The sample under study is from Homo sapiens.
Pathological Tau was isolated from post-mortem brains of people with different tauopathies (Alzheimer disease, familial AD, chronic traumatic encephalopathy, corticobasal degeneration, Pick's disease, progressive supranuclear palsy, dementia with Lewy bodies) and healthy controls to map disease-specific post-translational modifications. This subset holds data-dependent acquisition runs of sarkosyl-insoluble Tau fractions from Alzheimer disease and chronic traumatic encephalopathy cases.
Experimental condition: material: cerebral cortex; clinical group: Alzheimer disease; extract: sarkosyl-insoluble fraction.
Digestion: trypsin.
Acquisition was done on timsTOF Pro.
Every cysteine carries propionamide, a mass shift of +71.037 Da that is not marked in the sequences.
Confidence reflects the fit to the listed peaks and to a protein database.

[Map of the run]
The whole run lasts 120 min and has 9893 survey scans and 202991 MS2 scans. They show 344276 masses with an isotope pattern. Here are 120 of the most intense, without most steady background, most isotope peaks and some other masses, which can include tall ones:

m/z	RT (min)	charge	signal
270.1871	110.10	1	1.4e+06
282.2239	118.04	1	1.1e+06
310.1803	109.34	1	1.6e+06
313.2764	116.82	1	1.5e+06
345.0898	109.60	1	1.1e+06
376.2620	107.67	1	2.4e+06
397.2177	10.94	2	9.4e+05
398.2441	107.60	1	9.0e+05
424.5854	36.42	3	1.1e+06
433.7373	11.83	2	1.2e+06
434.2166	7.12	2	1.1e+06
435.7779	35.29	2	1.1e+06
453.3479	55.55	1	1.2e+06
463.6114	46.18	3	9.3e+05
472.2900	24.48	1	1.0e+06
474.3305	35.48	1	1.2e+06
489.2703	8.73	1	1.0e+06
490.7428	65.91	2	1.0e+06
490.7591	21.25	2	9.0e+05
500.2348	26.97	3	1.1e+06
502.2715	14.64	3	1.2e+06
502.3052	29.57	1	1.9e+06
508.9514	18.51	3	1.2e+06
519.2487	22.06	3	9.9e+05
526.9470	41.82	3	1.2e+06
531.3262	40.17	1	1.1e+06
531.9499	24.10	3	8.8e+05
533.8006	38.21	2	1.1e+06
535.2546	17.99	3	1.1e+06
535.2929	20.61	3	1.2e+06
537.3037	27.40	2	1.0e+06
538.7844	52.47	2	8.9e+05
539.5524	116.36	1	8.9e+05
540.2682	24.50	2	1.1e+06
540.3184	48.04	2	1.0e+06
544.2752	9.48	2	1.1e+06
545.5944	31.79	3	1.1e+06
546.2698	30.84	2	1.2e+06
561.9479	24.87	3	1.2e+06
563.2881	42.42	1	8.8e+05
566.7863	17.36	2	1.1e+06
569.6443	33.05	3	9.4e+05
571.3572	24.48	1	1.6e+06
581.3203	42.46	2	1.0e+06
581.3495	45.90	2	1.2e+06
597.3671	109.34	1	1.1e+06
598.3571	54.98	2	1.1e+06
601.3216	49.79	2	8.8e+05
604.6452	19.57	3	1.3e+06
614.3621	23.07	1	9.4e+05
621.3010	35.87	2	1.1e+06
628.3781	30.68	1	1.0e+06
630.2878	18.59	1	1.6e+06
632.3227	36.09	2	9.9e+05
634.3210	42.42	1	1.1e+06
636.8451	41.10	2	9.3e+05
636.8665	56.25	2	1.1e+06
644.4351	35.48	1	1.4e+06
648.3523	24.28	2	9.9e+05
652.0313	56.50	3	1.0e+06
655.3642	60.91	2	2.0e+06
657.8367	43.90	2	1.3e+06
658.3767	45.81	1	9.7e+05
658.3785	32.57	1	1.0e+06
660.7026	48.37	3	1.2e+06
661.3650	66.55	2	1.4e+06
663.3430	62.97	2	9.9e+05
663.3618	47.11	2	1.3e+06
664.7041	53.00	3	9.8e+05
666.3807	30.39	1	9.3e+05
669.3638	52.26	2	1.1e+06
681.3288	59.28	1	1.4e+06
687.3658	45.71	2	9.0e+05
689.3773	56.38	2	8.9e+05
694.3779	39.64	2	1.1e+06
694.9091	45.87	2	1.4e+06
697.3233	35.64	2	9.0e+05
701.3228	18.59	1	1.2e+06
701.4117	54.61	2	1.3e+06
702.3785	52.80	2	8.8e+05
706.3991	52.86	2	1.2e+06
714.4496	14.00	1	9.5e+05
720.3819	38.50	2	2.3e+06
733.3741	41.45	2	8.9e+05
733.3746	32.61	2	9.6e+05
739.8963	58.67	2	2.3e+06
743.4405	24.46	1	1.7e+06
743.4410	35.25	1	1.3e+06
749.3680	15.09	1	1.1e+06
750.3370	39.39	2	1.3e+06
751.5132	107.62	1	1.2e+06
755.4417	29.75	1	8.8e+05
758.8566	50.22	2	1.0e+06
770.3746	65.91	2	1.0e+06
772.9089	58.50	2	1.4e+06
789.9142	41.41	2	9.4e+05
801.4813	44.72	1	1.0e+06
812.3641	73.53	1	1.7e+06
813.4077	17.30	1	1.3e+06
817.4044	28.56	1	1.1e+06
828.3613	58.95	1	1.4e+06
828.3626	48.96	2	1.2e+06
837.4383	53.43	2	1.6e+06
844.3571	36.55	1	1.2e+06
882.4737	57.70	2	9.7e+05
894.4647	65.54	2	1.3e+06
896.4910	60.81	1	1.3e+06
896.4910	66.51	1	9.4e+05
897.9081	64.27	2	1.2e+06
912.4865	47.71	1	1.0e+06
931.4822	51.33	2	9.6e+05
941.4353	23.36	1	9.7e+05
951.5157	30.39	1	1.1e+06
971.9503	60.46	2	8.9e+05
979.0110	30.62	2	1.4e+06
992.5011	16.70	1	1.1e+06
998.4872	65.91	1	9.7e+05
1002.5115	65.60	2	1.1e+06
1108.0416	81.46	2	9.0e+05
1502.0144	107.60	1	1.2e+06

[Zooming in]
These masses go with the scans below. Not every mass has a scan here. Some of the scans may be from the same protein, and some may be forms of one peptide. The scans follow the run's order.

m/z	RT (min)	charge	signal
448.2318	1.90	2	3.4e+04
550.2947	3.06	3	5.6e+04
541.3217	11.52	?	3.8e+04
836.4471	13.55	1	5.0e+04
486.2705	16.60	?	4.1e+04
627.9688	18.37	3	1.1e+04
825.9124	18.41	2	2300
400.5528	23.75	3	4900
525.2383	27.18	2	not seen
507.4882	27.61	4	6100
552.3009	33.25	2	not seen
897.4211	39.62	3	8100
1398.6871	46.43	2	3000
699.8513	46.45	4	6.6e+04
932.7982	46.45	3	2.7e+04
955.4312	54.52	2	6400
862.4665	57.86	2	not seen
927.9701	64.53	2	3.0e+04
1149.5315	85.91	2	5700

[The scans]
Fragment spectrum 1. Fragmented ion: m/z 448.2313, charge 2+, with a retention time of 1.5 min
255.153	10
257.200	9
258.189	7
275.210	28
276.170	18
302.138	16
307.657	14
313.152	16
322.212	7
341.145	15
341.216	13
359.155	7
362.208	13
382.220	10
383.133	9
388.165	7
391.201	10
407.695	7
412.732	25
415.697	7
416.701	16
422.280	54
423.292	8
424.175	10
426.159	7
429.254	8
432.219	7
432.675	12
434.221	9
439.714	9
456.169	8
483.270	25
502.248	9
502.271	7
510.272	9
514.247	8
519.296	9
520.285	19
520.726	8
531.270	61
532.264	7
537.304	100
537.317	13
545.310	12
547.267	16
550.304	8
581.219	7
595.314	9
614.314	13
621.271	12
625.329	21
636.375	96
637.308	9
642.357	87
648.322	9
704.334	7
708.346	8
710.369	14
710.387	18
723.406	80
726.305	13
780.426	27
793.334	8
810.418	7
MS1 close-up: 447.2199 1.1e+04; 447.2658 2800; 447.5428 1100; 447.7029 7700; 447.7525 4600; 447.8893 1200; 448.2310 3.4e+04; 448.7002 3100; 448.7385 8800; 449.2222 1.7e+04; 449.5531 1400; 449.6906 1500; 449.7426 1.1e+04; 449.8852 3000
Assignment: DGSVDFKK
Certainty: very strong, 99%
Marked peaks:
255.153	10	?
257.200	9	y2-H2O
258.189	7	?
275.210	28	y2
276.170	18	int. FK
302.138	16	int. SVD
307.657	14	?
313.152	16	?
322.212	7	?
341.145	15	b4-H2O
341.216	13	?
359.155	7	b4
362.208	13	y6 2+
382.220	10	?
383.133	9	?
388.165	7	?
391.201	10	int. DFK
407.695	7	?
412.732	25	?
415.697	7	?
416.701	16	?
422.280	54	y3
423.292	8	?
424.175	10	?
426.159	7	?
429.254	8	?
432.219	7	?
432.675	12	?
434.221	9	?
439.714	9	precursor-NH3 2+
456.169	8	b5-H2O
483.270	25	?
502.248	9	?
502.271	7	?
510.272	9	?
514.247	8	?
519.296	9	y4-H2O
520.285	19	y4-NH3
520.726	8	?
531.270	61	?
532.264	7	?
537.304	100	y4
537.317	13	?
545.310	12	?
547.267	16	?
550.304	8	?
581.219	7	?
595.314	9	?
614.314	13	?
621.271	12	?
625.329	21	?
636.375	96	y5
637.308	9	?
642.357	87	?
648.322	9	?
704.334	7	?
708.346	8	?
710.369	14	?
710.387	18	?
723.406	80	y6
726.305	13	?
780.426	27	y7
793.334	8	?
810.418	7	?

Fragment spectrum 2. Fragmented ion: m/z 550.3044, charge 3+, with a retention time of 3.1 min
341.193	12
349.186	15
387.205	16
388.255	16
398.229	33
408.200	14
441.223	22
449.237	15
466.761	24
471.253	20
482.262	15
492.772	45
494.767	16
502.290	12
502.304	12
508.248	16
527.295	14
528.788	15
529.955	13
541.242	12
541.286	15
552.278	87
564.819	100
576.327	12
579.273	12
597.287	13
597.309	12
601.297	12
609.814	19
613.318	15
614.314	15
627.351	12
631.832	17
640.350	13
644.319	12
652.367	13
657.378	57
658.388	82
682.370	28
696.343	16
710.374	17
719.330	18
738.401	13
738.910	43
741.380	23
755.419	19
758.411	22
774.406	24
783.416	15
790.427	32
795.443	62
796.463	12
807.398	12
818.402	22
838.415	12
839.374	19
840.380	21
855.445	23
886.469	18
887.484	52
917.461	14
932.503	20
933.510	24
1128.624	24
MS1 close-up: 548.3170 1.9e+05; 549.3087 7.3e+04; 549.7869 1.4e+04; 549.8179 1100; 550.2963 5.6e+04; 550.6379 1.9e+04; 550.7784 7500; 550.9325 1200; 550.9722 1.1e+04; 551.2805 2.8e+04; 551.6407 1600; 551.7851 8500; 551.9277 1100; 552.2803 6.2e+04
Assignment: ATYGKPVHHGVNQLK
Certainty: very strong, 99%
Marked peaks:
341.193	12	?
349.186	15	int. YGK
387.205	16	?
388.255	16	y3
398.229	33	y7 2+
408.200	14	int. HGVN
441.223	22	?
449.237	15	?
466.761	24	y8 2+
471.253	20	?
482.262	15	?
492.772	45	?
494.767	16	?
502.290	12	?
502.304	12	y4
508.248	16	?
527.295	14	?
528.788	15	?
529.955	13	?
541.242	12	?
541.286	15	?
552.278	87	?
564.819	100	y10 2+
576.327	12	?
579.273	12	?
597.287	13	?
597.309	12	?
601.297	12	b6-NH3
609.814	19	?
613.318	15	?
614.314	15	?
627.351	12	?
631.832	17	?
640.350	13	?
644.319	12	?
652.367	13	?
657.378	57	y12 2+
658.388	82	y6
682.370	28	?
696.343	16	?
710.374	17	?
719.330	18	?
738.401	13	?
738.910	43	y13 2+
741.380	23	?
755.419	19	?
758.411	22	?
774.406	24	?
783.416	15	?
790.427	32	?
795.443	62	y7
796.463	12	?
807.398	12	?
818.402	22	?
838.415	12	?
839.374	19	?
840.380	21	?
855.445	23	?
886.469	18	?
887.484	52	?
917.461	14	?
932.503	20	y8
933.510	24	?
1128.624	24	y10

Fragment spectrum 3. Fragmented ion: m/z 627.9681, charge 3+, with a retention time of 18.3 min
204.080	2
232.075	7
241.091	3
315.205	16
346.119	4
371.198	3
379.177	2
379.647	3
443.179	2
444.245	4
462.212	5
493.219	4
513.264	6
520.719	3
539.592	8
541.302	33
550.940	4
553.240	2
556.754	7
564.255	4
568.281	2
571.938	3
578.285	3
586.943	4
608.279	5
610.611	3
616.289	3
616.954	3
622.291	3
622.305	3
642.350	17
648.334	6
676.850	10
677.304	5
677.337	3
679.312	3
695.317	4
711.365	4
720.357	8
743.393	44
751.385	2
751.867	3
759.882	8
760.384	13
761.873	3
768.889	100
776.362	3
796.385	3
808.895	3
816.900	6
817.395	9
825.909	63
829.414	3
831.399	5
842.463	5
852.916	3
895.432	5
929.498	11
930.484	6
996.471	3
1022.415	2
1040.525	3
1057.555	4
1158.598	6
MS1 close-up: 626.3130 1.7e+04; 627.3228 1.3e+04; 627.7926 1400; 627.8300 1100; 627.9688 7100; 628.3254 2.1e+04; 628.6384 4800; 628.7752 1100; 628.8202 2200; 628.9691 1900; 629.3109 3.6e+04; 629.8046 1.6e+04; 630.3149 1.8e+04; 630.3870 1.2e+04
Assignment: GCNPSGHTQSVTTPEPAK
Certainty: very strong, 99%
Marked peaks:
204.080	2	a2
232.075	7	b2
241.091	3	?
315.205	16	y3
346.119	4	b3
371.198	3	?
379.177	2	?
379.647	3	?
443.179	2	b4
444.245	4	y4
462.212	5	?
493.219	4	?
513.264	6	?
520.719	3	b10 2+
539.592	8	?
541.302	33	y5
550.940	4	y16 3+
553.240	2	?
556.754	7	?
564.255	4	?
568.281	2	?
571.938	3	?
578.285	3	?
586.943	4	?
608.279	5	int. PSGHTQ
610.611	3	?
616.289	3	?
616.954	3	?
622.291	3	precursor-NH3 3+
622.305	3	?
642.350	17	y6
648.334	6	y12 2+
676.850	10	y13 2+
677.304	5	?
677.337	3	?
679.312	3	?
695.317	4	?
711.365	4	y14-H2O 2+
720.357	8	y14 2+
743.393	44	y7
751.385	2	?
751.867	3	?
759.882	8	y15-H2O 2+
760.384	13	y15-NH3 2+
761.873	3	?
768.889	100	y15 2+
776.362	3	?
796.385	3	?
808.895	3	?
816.900	6	y16-H2O 2+
817.395	9	y16-NH3 2+
825.909	63	y16 2+
829.414	3	?
831.399	5	?
842.463	5	y8
852.916	3	?
895.432	5	?
929.498	11	y9
930.484	6	?
996.471	3	?
1022.415	2	b10-H2O
1040.525	3	y10-NH3
1057.555	4	y10
1158.598	6	y11

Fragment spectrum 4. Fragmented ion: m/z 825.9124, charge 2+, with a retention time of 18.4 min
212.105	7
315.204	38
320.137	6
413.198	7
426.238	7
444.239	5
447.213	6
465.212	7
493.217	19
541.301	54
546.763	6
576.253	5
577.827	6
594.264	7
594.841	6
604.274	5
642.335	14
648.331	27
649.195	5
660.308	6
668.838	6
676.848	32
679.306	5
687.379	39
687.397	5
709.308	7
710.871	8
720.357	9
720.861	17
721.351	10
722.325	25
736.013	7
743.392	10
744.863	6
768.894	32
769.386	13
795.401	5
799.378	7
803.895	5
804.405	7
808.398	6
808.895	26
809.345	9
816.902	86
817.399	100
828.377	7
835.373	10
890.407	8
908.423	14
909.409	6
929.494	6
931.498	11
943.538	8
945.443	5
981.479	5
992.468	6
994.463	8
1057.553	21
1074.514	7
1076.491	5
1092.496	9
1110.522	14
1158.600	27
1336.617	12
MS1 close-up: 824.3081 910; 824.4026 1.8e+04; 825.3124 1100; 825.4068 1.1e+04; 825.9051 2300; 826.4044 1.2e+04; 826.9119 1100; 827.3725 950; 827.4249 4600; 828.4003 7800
Against scan 3, this peptide measures about 231.07 Da lighter. Shared peaks include scan 3's y7, y9, y10, y11, y12 2+, y13 2+, y14 2+ and y15 2+. Shifted by that mass: scan 3's b4 to 212.105 (b2 here).
Assignment: NPSGHTQSVTTPEPAK
Certainty: very strong, 99%
Marked peaks:
212.105	7	b2
315.204	38	y3
320.137	6	?
413.198	7	?
426.238	7	y4-H2O
444.239	5	y4
447.213	6	?
465.212	7	?
493.217	19	b5
541.301	54	y5
546.763	6	b11-H2O 2+
576.253	5	b6-H2O
577.827	6	?
594.264	7	b6
594.841	6	?
604.274	5	?
642.335	14	y6
648.331	27	y12 2+
649.195	5	?
660.308	6	b13-NH3 2+
668.838	6	?
676.848	32	y13 2+
679.306	5	?
687.379	39	?
687.397	5	?
709.308	7	?
710.871	8	?
720.357	9	y14 2+
720.861	17	?
721.351	10	?
722.325	25	b7
736.013	7	?
743.392	10	y7
744.863	6	?
768.894	32	y15 2+
769.386	13	?
795.401	5	?
799.378	7	?
803.895	5	?
804.405	7	?
808.398	6	?
808.895	26	?
809.345	9	b8
816.902	86	precursor-H2O 2+
817.399	100	precursor-NH3 2+
828.377	7	?
835.373	10	?
890.407	8	b9-H2O
908.423	14	b9
909.409	6	?
929.494	6	y9
931.498	11	?
943.538	8	?
945.443	5	?
981.479	5	?
992.468	6	?
994.463	8	?
1057.553	21	y10
1074.514	7	?
1076.491	5	?
1092.496	9	b11-H2O
1110.522	14	b11
1158.600	27	y11
1336.617	12	b13

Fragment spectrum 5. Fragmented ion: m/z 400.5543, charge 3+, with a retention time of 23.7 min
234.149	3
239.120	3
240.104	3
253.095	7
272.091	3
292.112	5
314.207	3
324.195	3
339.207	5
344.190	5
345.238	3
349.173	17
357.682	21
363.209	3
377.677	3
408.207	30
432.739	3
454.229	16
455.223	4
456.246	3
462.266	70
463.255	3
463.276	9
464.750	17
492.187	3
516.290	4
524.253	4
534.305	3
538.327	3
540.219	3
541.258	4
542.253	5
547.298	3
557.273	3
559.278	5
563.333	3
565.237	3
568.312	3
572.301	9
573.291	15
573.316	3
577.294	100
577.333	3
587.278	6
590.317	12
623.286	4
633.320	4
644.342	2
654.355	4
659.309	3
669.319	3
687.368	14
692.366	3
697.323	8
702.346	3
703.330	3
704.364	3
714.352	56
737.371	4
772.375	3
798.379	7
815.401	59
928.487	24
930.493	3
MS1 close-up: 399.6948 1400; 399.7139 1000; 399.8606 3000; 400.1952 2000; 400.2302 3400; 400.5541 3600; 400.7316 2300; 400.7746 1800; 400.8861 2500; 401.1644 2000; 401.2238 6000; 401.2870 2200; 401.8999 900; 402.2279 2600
Assignment: ASILTHDSSIR
Certainty: very strong, 99%
Marked peaks:
234.149	3	?
239.120	3	?
240.104	3	?
253.095	7	int. HD
272.091	3	?
292.112	5	?
314.207	3	int. SIL
324.195	3	?
339.207	5	?
344.190	5	?
345.238	3	?
349.173	17	y6-NH3 2+
357.682	21	y6 2+
363.209	3	?
377.677	3	?
408.207	30	y7 2+
432.739	3	?
454.229	16	?
455.223	4	?
456.246	3	?
462.266	70	y4
463.255	3	?
463.276	9	?
464.750	17	y8 2+
492.187	3	?
516.290	4	?
524.253	4	?
534.305	3	?
538.327	3	?
540.219	3	?
541.258	4	?
542.253	5	?
547.298	3	?
557.273	3	?
559.278	5	y5-H2O
563.333	3	?
565.237	3	?
568.312	3	?
572.301	9	?
573.291	15	?
573.316	3	?
577.294	100	y5
577.333	3	?
587.278	6	?
590.317	12	?
623.286	4	?
633.320	4	?
644.342	2	?
654.355	4	?
659.309	3	?
669.319	3	?
687.368	14	?
692.366	3	?
697.323	8	y6-NH3
702.346	3	?
703.330	3	?
704.364	3	?
714.352	56	y6
737.371	4	?
772.375	3	?
798.379	7	y7-NH3
815.401	59	y7
928.487	24	y8
930.493	3	?

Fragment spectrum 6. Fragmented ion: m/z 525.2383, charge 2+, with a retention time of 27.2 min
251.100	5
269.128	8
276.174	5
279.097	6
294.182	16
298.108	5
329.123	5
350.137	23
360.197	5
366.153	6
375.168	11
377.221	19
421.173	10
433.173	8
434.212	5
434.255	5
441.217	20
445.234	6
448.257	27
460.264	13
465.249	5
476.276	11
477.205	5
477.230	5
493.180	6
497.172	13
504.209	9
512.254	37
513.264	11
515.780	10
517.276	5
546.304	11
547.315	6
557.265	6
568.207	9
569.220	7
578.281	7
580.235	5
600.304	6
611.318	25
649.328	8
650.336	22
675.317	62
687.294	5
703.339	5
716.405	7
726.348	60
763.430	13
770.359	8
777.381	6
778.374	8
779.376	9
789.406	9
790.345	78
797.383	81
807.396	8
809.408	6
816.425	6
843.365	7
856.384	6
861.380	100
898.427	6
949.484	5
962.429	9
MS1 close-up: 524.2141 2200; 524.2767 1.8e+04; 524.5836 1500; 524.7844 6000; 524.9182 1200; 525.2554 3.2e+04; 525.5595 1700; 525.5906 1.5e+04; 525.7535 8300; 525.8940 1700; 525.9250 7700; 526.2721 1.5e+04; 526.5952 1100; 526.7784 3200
Assignment: STADYAM[Oxidation]FK
Certainty: very strong, 99%
Marked peaks:
251.100	5	?
269.128	8	?
276.174	5	?
279.097	6	?
294.182	16	y2
298.108	5	?
329.123	5	?
350.137	23	int. ADY
360.197	5	?
366.153	6	?
375.168	11	?
377.221	19	y3-CH4SO
421.173	10	int. ADYA
433.173	8	?
434.212	5	?
434.255	5	?
441.217	20	y3
445.234	6	?
448.257	27	y4-CH4SO
460.264	13	?
465.249	5	?
476.276	11	?
477.205	5	?
477.230	5	?
493.180	6	?
497.172	13	int. DYAM[Oxidation]
504.209	9	?
512.254	37	y4
513.264	11	?
515.780	10	?
517.276	5	?
546.304	11	?
547.315	6	?
557.265	6	?
568.207	9	?
569.220	7	?
578.281	7	?
580.235	5	?
600.304	6	?
611.318	25	y5-CH4SO
649.328	8	?
650.336	22	?
675.317	62	y5
687.294	5	?
703.339	5	?
716.405	7	?
726.348	60	y6-CH4SO
763.430	13	?
770.359	8	?
777.381	6	?
778.374	8	?
779.376	9	?
789.406	9	?
790.345	78	y6
797.383	81	y7-CH4SO
807.396	8	?
809.408	6	?
816.425	6	?
843.365	7	y7-H2O
856.384	6	?
861.380	100	y7
898.427	6	y8-CH4SO
949.484	5	?
962.429	9	y8

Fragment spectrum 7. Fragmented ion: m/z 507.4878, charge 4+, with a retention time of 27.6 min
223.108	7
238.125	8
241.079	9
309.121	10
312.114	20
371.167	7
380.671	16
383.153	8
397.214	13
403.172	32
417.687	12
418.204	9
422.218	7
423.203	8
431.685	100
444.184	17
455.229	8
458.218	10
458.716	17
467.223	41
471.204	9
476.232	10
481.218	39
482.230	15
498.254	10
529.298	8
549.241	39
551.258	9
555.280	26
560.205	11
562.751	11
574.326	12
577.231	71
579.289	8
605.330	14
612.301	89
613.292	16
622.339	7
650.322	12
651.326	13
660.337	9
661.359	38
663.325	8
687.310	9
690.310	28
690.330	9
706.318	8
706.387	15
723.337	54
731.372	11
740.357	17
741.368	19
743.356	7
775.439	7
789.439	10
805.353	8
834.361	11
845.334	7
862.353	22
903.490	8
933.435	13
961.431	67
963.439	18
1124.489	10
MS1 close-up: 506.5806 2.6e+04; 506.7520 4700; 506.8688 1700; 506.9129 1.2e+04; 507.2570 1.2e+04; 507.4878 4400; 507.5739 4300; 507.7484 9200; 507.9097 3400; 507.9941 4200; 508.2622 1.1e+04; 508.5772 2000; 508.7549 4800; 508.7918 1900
Assignment: CHAGHLN[Deamidated]GVYYQGGTYSK
Certainty: very strong, 98%
Marked peaks:
223.108	7	?
238.125	8	?
241.079	9	?
309.121	10	?
312.114	20	b2
371.167	7	?
380.671	16	?
383.153	8	b3
397.214	13	y3
403.172	32	b7 2+
417.687	12	?
418.204	9	?
422.218	7	?
423.203	8	?
431.685	100	b8 2+
444.184	17	?
455.229	8	?
458.218	10	?
458.716	17	?
467.223	41	?
471.204	9	?
476.232	10	?
481.218	39	b9 2+
482.230	15	?
498.254	10	y4
529.298	8	?
549.241	39	?
551.258	9	?
555.280	26	y5
560.205	11	?
562.751	11	b10 2+
574.326	12	?
577.231	71	b5
579.289	8	?
605.330	14	?
612.301	89	y6
613.292	16	?
622.339	7	?
650.322	12	?
651.326	13	?
660.337	9	?
661.359	38	?
663.325	8	?
687.310	9	?
690.310	28	b6
690.330	9	?
706.318	8	?
706.387	15	?
723.337	54	y7-NH3
731.372	11	?
740.357	17	y7
741.368	19	?
743.356	7	?
775.439	7	?
789.439	10	?
805.353	8	b7
834.361	11	?
845.334	7	b8-NH3
862.353	22	b8
903.490	8	?
933.435	13	a9
961.431	67	b9
963.439	18	?
1124.489	10	b10

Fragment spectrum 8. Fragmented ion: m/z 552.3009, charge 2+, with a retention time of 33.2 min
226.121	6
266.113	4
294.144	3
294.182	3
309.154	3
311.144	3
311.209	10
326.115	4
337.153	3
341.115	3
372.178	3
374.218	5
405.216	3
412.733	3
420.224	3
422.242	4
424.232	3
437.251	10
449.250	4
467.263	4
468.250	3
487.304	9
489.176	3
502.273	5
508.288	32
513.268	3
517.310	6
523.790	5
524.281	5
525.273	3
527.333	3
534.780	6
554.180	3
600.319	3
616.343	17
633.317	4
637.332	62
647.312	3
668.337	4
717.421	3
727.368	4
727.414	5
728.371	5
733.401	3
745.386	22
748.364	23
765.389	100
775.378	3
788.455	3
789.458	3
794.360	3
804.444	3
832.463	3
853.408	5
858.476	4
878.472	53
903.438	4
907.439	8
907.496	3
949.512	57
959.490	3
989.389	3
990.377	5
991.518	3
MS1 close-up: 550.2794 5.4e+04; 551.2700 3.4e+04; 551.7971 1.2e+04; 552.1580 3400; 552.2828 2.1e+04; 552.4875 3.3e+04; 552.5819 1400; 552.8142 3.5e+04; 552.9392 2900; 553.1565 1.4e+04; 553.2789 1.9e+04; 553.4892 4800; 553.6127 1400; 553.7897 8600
Assignment: GPALQEAYVR
Certainty: very strong, 99%
Marked peaks:
226.121	6	b3
266.113	4	?
294.144	3	?
294.182	3	?
309.154	3	?
311.144	3	?
311.209	10	?
326.115	4	?
337.153	3	?
341.115	3	?
372.178	3	?
374.218	5	?
405.216	3	?
412.733	3	?
420.224	3	y3-NH3
422.242	4	?
424.232	3	?
437.251	10	y3
449.250	4	b5-H2O
467.263	4	b5
468.250	3	?
487.304	9	?
489.176	3	?
502.273	5	?
508.288	32	y4
513.268	3	?
517.310	6	?
523.790	5	y9 2+
524.281	5	?
525.273	3	?
527.333	3	?
534.780	6	?
554.180	3	?
600.319	3	?
616.343	17	?
633.317	4	?
637.332	62	y5
647.312	3	?
668.337	4	?
717.421	3	?
727.368	4	?
727.414	5	?
728.371	5	?
733.401	3	?
745.386	22	?
748.364	23	y6-NH3
765.389	100	y6
775.378	3	?
788.455	3	?
789.458	3	?
794.360	3	?
804.444	3	?
832.463	3	?
853.408	5	?
858.476	4	?
878.472	53	y7
903.438	4	?
907.439	8	?
907.496	3	?
949.512	57	y8
959.490	3	?
989.389	3	?
990.377	5	?
991.518	3	?

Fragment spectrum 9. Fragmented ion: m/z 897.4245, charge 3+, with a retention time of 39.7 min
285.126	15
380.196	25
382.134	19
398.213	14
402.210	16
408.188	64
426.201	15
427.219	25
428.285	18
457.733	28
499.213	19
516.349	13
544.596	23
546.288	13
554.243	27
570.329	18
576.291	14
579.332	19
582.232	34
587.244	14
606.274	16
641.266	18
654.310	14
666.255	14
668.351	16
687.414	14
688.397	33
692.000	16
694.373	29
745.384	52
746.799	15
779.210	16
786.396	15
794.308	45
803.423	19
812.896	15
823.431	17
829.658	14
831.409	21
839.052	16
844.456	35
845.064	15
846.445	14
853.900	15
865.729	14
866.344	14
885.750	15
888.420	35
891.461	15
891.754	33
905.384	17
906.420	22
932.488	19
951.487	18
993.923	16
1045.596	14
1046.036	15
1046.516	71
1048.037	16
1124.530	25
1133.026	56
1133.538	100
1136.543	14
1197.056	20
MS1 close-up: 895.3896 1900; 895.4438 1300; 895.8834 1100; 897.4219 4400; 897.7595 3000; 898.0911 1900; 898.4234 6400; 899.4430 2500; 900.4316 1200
Assignment: EPAQCTEQATVDTNSLQN[Deamidated]GDKLQK
Certainty: moderate, 80%
Could also be: something else - very weak, 20%
Marked peaks:
285.126	15	?
380.196	25	?
382.134	19	?
398.213	14	?
402.210	16	y7 2+
408.188	64	b4-H2O
426.201	15	b4
427.219	25	?
428.285	18	?
457.733	28	y8-NH3 2+
499.213	19	?
516.349	13	y4
544.596	23	?
546.288	13	?
554.243	27	?
570.329	18	?
576.291	14	?
579.332	19	?
582.232	34	b5-H2O
587.244	14	?
606.274	16	?
641.266	18	?
654.310	14	?
666.255	14	?
668.351	16	?
687.414	14	?
688.397	33	y6
692.000	16	?
694.373	29	?
745.384	52	?
746.799	15	?
779.210	16	?
786.396	15	y7-NH3
794.308	45	?
803.423	19	y7
812.896	15	?
823.431	17	?
829.658	14	?
831.409	21	y15 2+
839.052	16	?
844.456	35	?
845.064	15	?
846.445	14	?
853.900	15	?
865.729	14	?
866.344	14	?
885.750	15	?
888.420	35	?
891.461	15	?
891.754	33	precursor-NH3 3+
905.384	17	?
906.420	22	?
932.488	19	?
951.487	18	?
993.923	16	?
1045.596	14	?
1046.036	15	?
1046.516	71	?
1048.037	16	?
1124.530	25	y20-NH3 2+
1133.026	56	y20 2+
1133.538	100	?
1136.543	14	?
1197.056	20	y21 2+

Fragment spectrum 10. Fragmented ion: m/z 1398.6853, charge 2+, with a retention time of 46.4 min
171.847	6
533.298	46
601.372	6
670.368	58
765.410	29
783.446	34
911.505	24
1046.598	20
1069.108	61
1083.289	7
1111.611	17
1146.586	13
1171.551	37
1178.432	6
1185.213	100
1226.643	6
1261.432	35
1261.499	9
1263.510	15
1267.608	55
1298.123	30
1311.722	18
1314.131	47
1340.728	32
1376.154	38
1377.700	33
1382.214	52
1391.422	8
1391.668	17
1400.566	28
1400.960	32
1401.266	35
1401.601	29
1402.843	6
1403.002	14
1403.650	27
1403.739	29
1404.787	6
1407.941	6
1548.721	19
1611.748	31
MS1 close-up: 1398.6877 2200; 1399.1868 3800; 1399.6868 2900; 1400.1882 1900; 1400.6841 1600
Assignment: VAQLEAQCQEPCKDTVQIHDITGK
Certainty: strong, 90%
Marked peaks:
171.847	6	?
533.298	46	y5
601.372	6	?
670.368	58	y6
765.410	29	?
783.446	34	y7
911.505	24	y8
1046.598	20	?
1069.108	61	?
1083.289	7	?
1111.611	17	y10
1146.586	13	?
1171.551	37	b10
1178.432	6	?
1185.213	100	?
1226.643	6	y11
1261.432	35	?
1261.499	9	?
1263.510	15	?
1267.608	55	?
1298.123	30	?
1311.722	18	?
1314.131	47	?
1340.728	32	?
1376.154	38	?
1377.700	33	?
1382.214	52	?
1391.422	8	?
1391.668	17	?
1400.566	28	?
1400.960	32	?
1401.266	35	?
1401.601	29	?
1402.843	6	?
1403.002	14	?
1403.650	27	?
1403.739	29	?
1404.787	6	?
1407.941	6	?
1548.721	19	?
1611.748	31	?

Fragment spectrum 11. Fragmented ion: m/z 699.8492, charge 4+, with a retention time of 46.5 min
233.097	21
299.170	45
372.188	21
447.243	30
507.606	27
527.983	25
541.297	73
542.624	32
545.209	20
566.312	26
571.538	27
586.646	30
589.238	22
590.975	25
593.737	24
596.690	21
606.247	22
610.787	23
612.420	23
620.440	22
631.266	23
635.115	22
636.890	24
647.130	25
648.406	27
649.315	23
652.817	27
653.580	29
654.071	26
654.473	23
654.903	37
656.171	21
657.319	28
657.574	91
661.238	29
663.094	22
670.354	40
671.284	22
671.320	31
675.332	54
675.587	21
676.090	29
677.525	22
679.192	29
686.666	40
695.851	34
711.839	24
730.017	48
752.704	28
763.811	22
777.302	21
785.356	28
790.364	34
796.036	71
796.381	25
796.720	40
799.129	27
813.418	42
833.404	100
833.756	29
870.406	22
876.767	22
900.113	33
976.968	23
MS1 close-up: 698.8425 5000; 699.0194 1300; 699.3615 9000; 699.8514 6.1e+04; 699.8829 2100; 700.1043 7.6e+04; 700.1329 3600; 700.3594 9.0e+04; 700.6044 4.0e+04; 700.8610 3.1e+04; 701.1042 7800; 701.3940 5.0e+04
Assignment: VAQLEAQCQEPCKDTVQIHDITGK
Certainty: weak, 60%
Could also be: something else - weak, 40%
Marked peaks:
233.097	21	?
299.170	45	b3
372.188	21	?
447.243	30	y8-H2O 2+
507.606	27	?
527.983	25	?
541.297	73	b5
542.624	32	y14 3+
545.209	20	?
566.312	26	?
571.538	27	?
586.646	30	?
589.238	22	?
590.975	25	?
593.737	24	?
596.690	21	?
606.247	22	?
610.787	23	?
612.420	23	?
620.440	22	?
631.266	23	?
635.115	22	?
636.890	24	?
647.130	25	?
648.406	27	?
649.315	23	?
652.817	27	?
653.580	29	?
654.071	26	?
654.473	23	?
654.903	37	?
656.171	21	?
657.319	28	y22 4+
657.574	91	?
661.238	29	?
663.094	22	?
670.354	40	y6
671.284	22	?
671.320	31	?
675.332	54	?
675.587	21	?
676.090	29	?
677.525	22	?
679.192	29	?
686.666	40	?
695.851	34	?
711.839	24	?
730.017	48	?
752.704	28	y19 3+
763.811	22	?
777.302	21	?
785.356	28	?
790.364	34	?
796.036	71	?
796.381	25	?
796.720	40	?
799.129	27	?
813.418	42	y14 2+
833.404	100	y21 3+
833.756	29	?
870.406	22	?
876.767	22	?
900.113	33	?
976.968	23	?

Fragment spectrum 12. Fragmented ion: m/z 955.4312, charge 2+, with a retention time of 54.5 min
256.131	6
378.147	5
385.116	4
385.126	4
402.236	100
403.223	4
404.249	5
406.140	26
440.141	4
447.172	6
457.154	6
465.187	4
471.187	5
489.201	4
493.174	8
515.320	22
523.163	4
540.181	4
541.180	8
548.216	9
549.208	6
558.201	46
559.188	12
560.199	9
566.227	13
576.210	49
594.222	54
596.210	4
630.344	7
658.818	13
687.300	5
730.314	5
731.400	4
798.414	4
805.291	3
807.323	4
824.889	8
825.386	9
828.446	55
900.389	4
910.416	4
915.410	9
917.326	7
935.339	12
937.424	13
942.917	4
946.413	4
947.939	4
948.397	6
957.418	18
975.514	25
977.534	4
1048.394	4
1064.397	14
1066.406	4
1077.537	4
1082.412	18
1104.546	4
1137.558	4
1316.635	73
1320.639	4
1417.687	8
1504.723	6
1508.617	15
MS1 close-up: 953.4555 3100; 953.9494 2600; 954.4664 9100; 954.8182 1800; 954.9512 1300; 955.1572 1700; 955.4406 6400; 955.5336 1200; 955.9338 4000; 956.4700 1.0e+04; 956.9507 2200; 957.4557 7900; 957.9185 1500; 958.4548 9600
Assignment: SCGSSTPDEFPTDIPGTK
Certainty: very strong, 99%
Marked peaks:
256.131	6	int. PGT
378.147	5	a4
385.116	4	?
385.126	4	?
402.236	100	y4
403.223	4	?
404.249	5	?
406.140	26	b4
440.141	4	?
447.172	6	?
457.154	6	?
465.187	4	?
471.187	5	?
489.201	4	int. PDEF
493.174	8	b5
515.320	22	y5
523.163	4	?
540.181	4	?
541.180	8	?
548.216	9	?
549.208	6	?
558.201	46	?
559.188	12	?
560.199	9	?
566.227	13	a6
576.210	49	b6-H2O
594.222	54	b6
596.210	4	?
630.344	7	y6
658.818	13	y12 2+
687.300	5	int. PDEFPT
730.314	5	?
731.400	4	y7
798.414	4	?
805.291	3	?
807.323	4	?
824.889	8	y16 2+
825.386	9	y16 2+ M+1
828.446	55	y8
900.389	4	?
910.416	4	?
915.410	9	?
917.326	7	b9-H2O
935.339	12	b9
937.424	13	?
942.917	4	?
946.413	4	precursor-H2O 2+
947.939	4	?
948.397	6	?
957.418	18	?
975.514	25	y9
977.534	4	?
1048.394	4	?
1064.397	14	b10-H2O
1066.406	4	?
1077.537	4	?
1082.412	18	b10
1104.546	4	y10
1137.558	4	?
1316.635	73	y12
1320.639	4	?
1417.687	8	y13
1504.723	6	y14
1508.617	15	b14

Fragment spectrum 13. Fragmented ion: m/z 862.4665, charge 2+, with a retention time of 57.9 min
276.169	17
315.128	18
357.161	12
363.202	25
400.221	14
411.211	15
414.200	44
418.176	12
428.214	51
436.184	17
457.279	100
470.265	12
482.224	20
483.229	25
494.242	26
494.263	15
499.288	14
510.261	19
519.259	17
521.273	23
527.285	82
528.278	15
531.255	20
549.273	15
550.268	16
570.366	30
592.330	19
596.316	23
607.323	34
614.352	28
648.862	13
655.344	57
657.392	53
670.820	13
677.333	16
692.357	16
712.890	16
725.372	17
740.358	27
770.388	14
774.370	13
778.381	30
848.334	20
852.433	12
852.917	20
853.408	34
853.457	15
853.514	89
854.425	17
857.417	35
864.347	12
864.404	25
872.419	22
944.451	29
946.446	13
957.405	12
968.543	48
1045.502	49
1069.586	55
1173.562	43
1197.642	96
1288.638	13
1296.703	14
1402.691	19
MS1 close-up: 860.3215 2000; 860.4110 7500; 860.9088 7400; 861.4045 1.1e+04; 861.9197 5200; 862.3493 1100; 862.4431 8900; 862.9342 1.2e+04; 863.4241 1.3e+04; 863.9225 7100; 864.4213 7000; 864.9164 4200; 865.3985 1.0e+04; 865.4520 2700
Assignment: LDAQVQTDPVSIGPVGK
Certainty: very strong, 99%
Marked peaks:
276.169	17	?
315.128	18	int. DAQ
357.161	12	?
363.202	25	?
400.221	14	a4
411.211	15	?
414.200	44	int. DAQV
418.176	12	?
428.214	51	b4
436.184	17	?
457.279	100	y5
470.265	12	?
482.224	20	?
483.229	25	?
494.242	26	?
494.263	15	?
499.288	14	a5
510.261	19	b5-NH3
519.259	17	?
521.273	23	?
527.285	82	b5
528.278	15	?
531.255	20	?
549.273	15	?
550.268	16	?
570.366	30	y6
592.330	19	?
596.316	23	?
607.323	34	?
614.352	28	?
648.862	13	y13 2+
655.344	57	b6
657.392	53	y7
670.820	13	?
677.333	16	?
692.357	16	?
712.890	16	y14 2+
725.372	17	?
740.358	27	?
770.388	14	?
774.370	13	?
778.381	30	?
848.334	20	?
852.433	12	?
852.917	20	?
853.408	34	b8-H2O
853.457	15	precursor-H2O 2+
853.514	89	y9
854.425	17	?
857.417	35	?
864.347	12	?
864.404	25	?
872.419	22	?
944.451	29	?
946.446	13	?
957.405	12	?
968.543	48	y10
1045.502	49	?
1069.586	55	y11
1173.562	43	?
1197.642	96	y12
1288.638	13	?
1296.703	14	y13
1402.691	19	?

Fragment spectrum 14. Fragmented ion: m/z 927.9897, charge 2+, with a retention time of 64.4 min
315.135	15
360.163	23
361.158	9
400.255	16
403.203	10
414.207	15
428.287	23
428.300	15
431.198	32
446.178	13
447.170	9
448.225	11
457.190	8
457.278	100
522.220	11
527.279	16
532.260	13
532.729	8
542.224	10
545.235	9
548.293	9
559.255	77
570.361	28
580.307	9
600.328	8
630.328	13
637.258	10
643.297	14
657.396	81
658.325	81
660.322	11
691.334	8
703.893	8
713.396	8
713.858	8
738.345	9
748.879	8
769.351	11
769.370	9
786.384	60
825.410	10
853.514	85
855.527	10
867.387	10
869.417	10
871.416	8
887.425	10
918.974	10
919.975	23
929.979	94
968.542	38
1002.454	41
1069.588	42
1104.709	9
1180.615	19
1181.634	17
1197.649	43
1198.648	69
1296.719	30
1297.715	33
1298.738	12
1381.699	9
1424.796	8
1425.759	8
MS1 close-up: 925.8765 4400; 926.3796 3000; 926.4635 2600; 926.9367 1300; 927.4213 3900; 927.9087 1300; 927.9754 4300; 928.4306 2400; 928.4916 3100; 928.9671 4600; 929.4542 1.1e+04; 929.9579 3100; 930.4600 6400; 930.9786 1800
Against scan 13, the neutral mass is about 131.05 Da heavier. The peaks in common include that scan's y5, y6, y7, y9, y10, y11, y12 and y13. Moved by the same mass: that scan's b4 to 559.255 (b5 here), b5 to 658.325 (b6 here), b6 to 786.384 (b7 here).
Assignment: MLDAQVQTDPVSIGPVGK
Certainty: very strong, 99%
Marked peaks:
315.135	15	?
360.163	23	b3
361.158	9	?
400.255	16	y4
403.203	10	a4
414.207	15	?
428.287	23	?
428.300	15	?
431.198	32	b4
446.178	13	?
447.170	9	?
448.225	11	?
457.190	8	?
457.278	100	y5
522.220	11	?
527.279	16	?
532.260	13	?
532.729	8	?
542.224	10	b5-NH3
545.235	9	?
548.293	9	?
559.255	77	b5
570.361	28	y6
580.307	9	?
600.328	8	?
630.328	13	a6
637.258	10	?
643.297	14	?
657.396	81	y7
658.325	81	b6
660.322	11	?
691.334	8	?
703.893	8	y14-H2O 2+
713.396	8	?
713.858	8	?
738.345	9	?
748.879	8	?
769.351	11	b7-NH3
769.370	9	?
786.384	60	b7
825.410	10	?
853.514	85	y9
855.527	10	?
867.387	10	?
869.417	10	b8-H2O
871.416	8	?
887.425	10	b8
918.974	10	precursor-H2O 2+
919.975	23	?
929.979	94	?
968.542	38	y10
1002.454	41	b9
1069.588	42	y11
1104.709	9	?
1180.615	19	y12-NH3
1181.634	17	?
1197.649	43	y12
1198.648	69	?
1296.719	30	y13
1297.715	33	y13 M+1
1298.738	12	?
1381.699	9	?
1424.796	8	?
1425.759	8	?

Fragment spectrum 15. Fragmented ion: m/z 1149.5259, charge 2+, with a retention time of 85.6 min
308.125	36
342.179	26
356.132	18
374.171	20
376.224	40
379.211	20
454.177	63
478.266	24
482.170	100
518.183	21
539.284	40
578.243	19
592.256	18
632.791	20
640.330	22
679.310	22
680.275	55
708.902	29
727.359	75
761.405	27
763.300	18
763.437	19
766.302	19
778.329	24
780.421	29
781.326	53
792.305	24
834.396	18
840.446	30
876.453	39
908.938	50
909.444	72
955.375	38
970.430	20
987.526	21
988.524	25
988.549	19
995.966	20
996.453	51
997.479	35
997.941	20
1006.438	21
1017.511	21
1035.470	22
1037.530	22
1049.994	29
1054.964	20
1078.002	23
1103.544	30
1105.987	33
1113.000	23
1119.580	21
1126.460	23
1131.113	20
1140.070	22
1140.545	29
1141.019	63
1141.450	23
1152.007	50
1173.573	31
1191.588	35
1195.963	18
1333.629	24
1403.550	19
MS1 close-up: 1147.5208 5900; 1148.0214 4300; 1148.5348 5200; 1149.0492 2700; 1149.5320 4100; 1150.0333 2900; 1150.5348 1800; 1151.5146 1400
Assignment: GSYCPTTCGIADFLSTYQTK
Certainty: very strong, 99%
Marked peaks:
308.125	36	b3
342.179	26	?
356.132	18	?
374.171	20	?
376.224	40	y3
379.211	20	?
454.177	63	a4
478.266	24	?
482.170	100	b4
518.183	21	?
539.284	40	y4
578.243	19	?
592.256	18	?
632.791	20	?
640.330	22	y5
679.310	22	?
680.275	55	b6
708.902	29	?
727.359	75	y6
761.405	27	?
763.300	18	b7-H2O
763.437	19	?
766.302	19	?
778.329	24	?
780.421	29	?
781.326	53	b7
792.305	24	?
834.396	18	?
840.446	30	y7
876.453	39	?
908.938	50	y16 2+
909.444	72	y16 2+ M+1
955.375	38	b8
970.430	20	?
987.526	21	y8
988.524	25	y8 M+1
988.549	19	?
995.966	20	y17 2+
996.453	51	?
997.479	35	?
997.941	20	?
1006.438	21	?
1017.511	21	?
1035.470	22	?
1037.530	22	?
1049.994	29	?
1054.964	20	?
1078.002	23	?
1103.544	30	?
1105.987	33	?
1113.000	23	?
1119.580	21	?
1126.460	23	?
1131.113	20	?
1140.070	22	?
1140.545	29	?
1141.019	63	precursor-NH3 2+
1141.450	23	?
1152.007	50	?
1173.573	31	y10
1191.588	35	?
1195.963	18	?
1333.629	24	?
1403.550	19	?

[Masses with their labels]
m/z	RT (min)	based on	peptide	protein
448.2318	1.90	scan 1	DGSVDFKK	FGG
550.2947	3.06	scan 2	ATYGKPVHHGVNQLK	RPL15
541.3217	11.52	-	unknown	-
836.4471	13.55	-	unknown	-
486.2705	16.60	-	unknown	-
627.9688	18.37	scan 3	GCNPSGHTQSVTTPEPAK	BCAS1
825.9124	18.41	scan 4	NPSGHTQSVTTPEPAK	BCAS1
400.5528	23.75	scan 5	ASILTHDSSIR	FGG
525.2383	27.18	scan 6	STADYAM[Oxidation]FK	FGG
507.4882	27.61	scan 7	CHAGHLN[Deamidated]GVYYQGGTYSK	FGG
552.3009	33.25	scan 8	GPALQEAYVR	DBNL
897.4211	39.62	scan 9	EPAQCTEQATVDTNSLQN[Deamidated]GDKLQK (uncertain)	BCAS1, if the peptide is right
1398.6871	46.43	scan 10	VAQLEAQCQEPCKDTVQIHDITGK	FGG
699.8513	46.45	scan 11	VAQLEAQCQEPCKDTVQIHDITGK (uncertain)	FGG, if the peptide is right
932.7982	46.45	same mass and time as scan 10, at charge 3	VAQLEAQCQEPCKDTVQIHDITGK	FGG
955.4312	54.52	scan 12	SCGSSTPDEFPTDIPGTK	EIF2S3
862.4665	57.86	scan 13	LDAQVQTDPVSIGPVGK	BCAS1
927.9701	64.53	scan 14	MLDAQVQTDPVSIGPVGK	BCAS1
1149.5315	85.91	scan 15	GSYCPTTCGIADFLSTYQTK	FGG

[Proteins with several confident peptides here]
- Scans 1, 5, 6, 7, 10 and 15: 6 peptides of Fibrinogen gamma chain (FGG, P02679). These scans cover residues 42-61, 124-134, 154-177, 225-232, 284-292 and 365-382 of its 453 residues. Scan 11 may belong here too.
- Scans 3, 4, 13 and 14: 4 peptides of Breast carcinoma-amplified sequence 1 (BCAS1, O75363). These scans cover residues 342-359 and 565-582 of its 584 residues. Scan 9 may belong here too.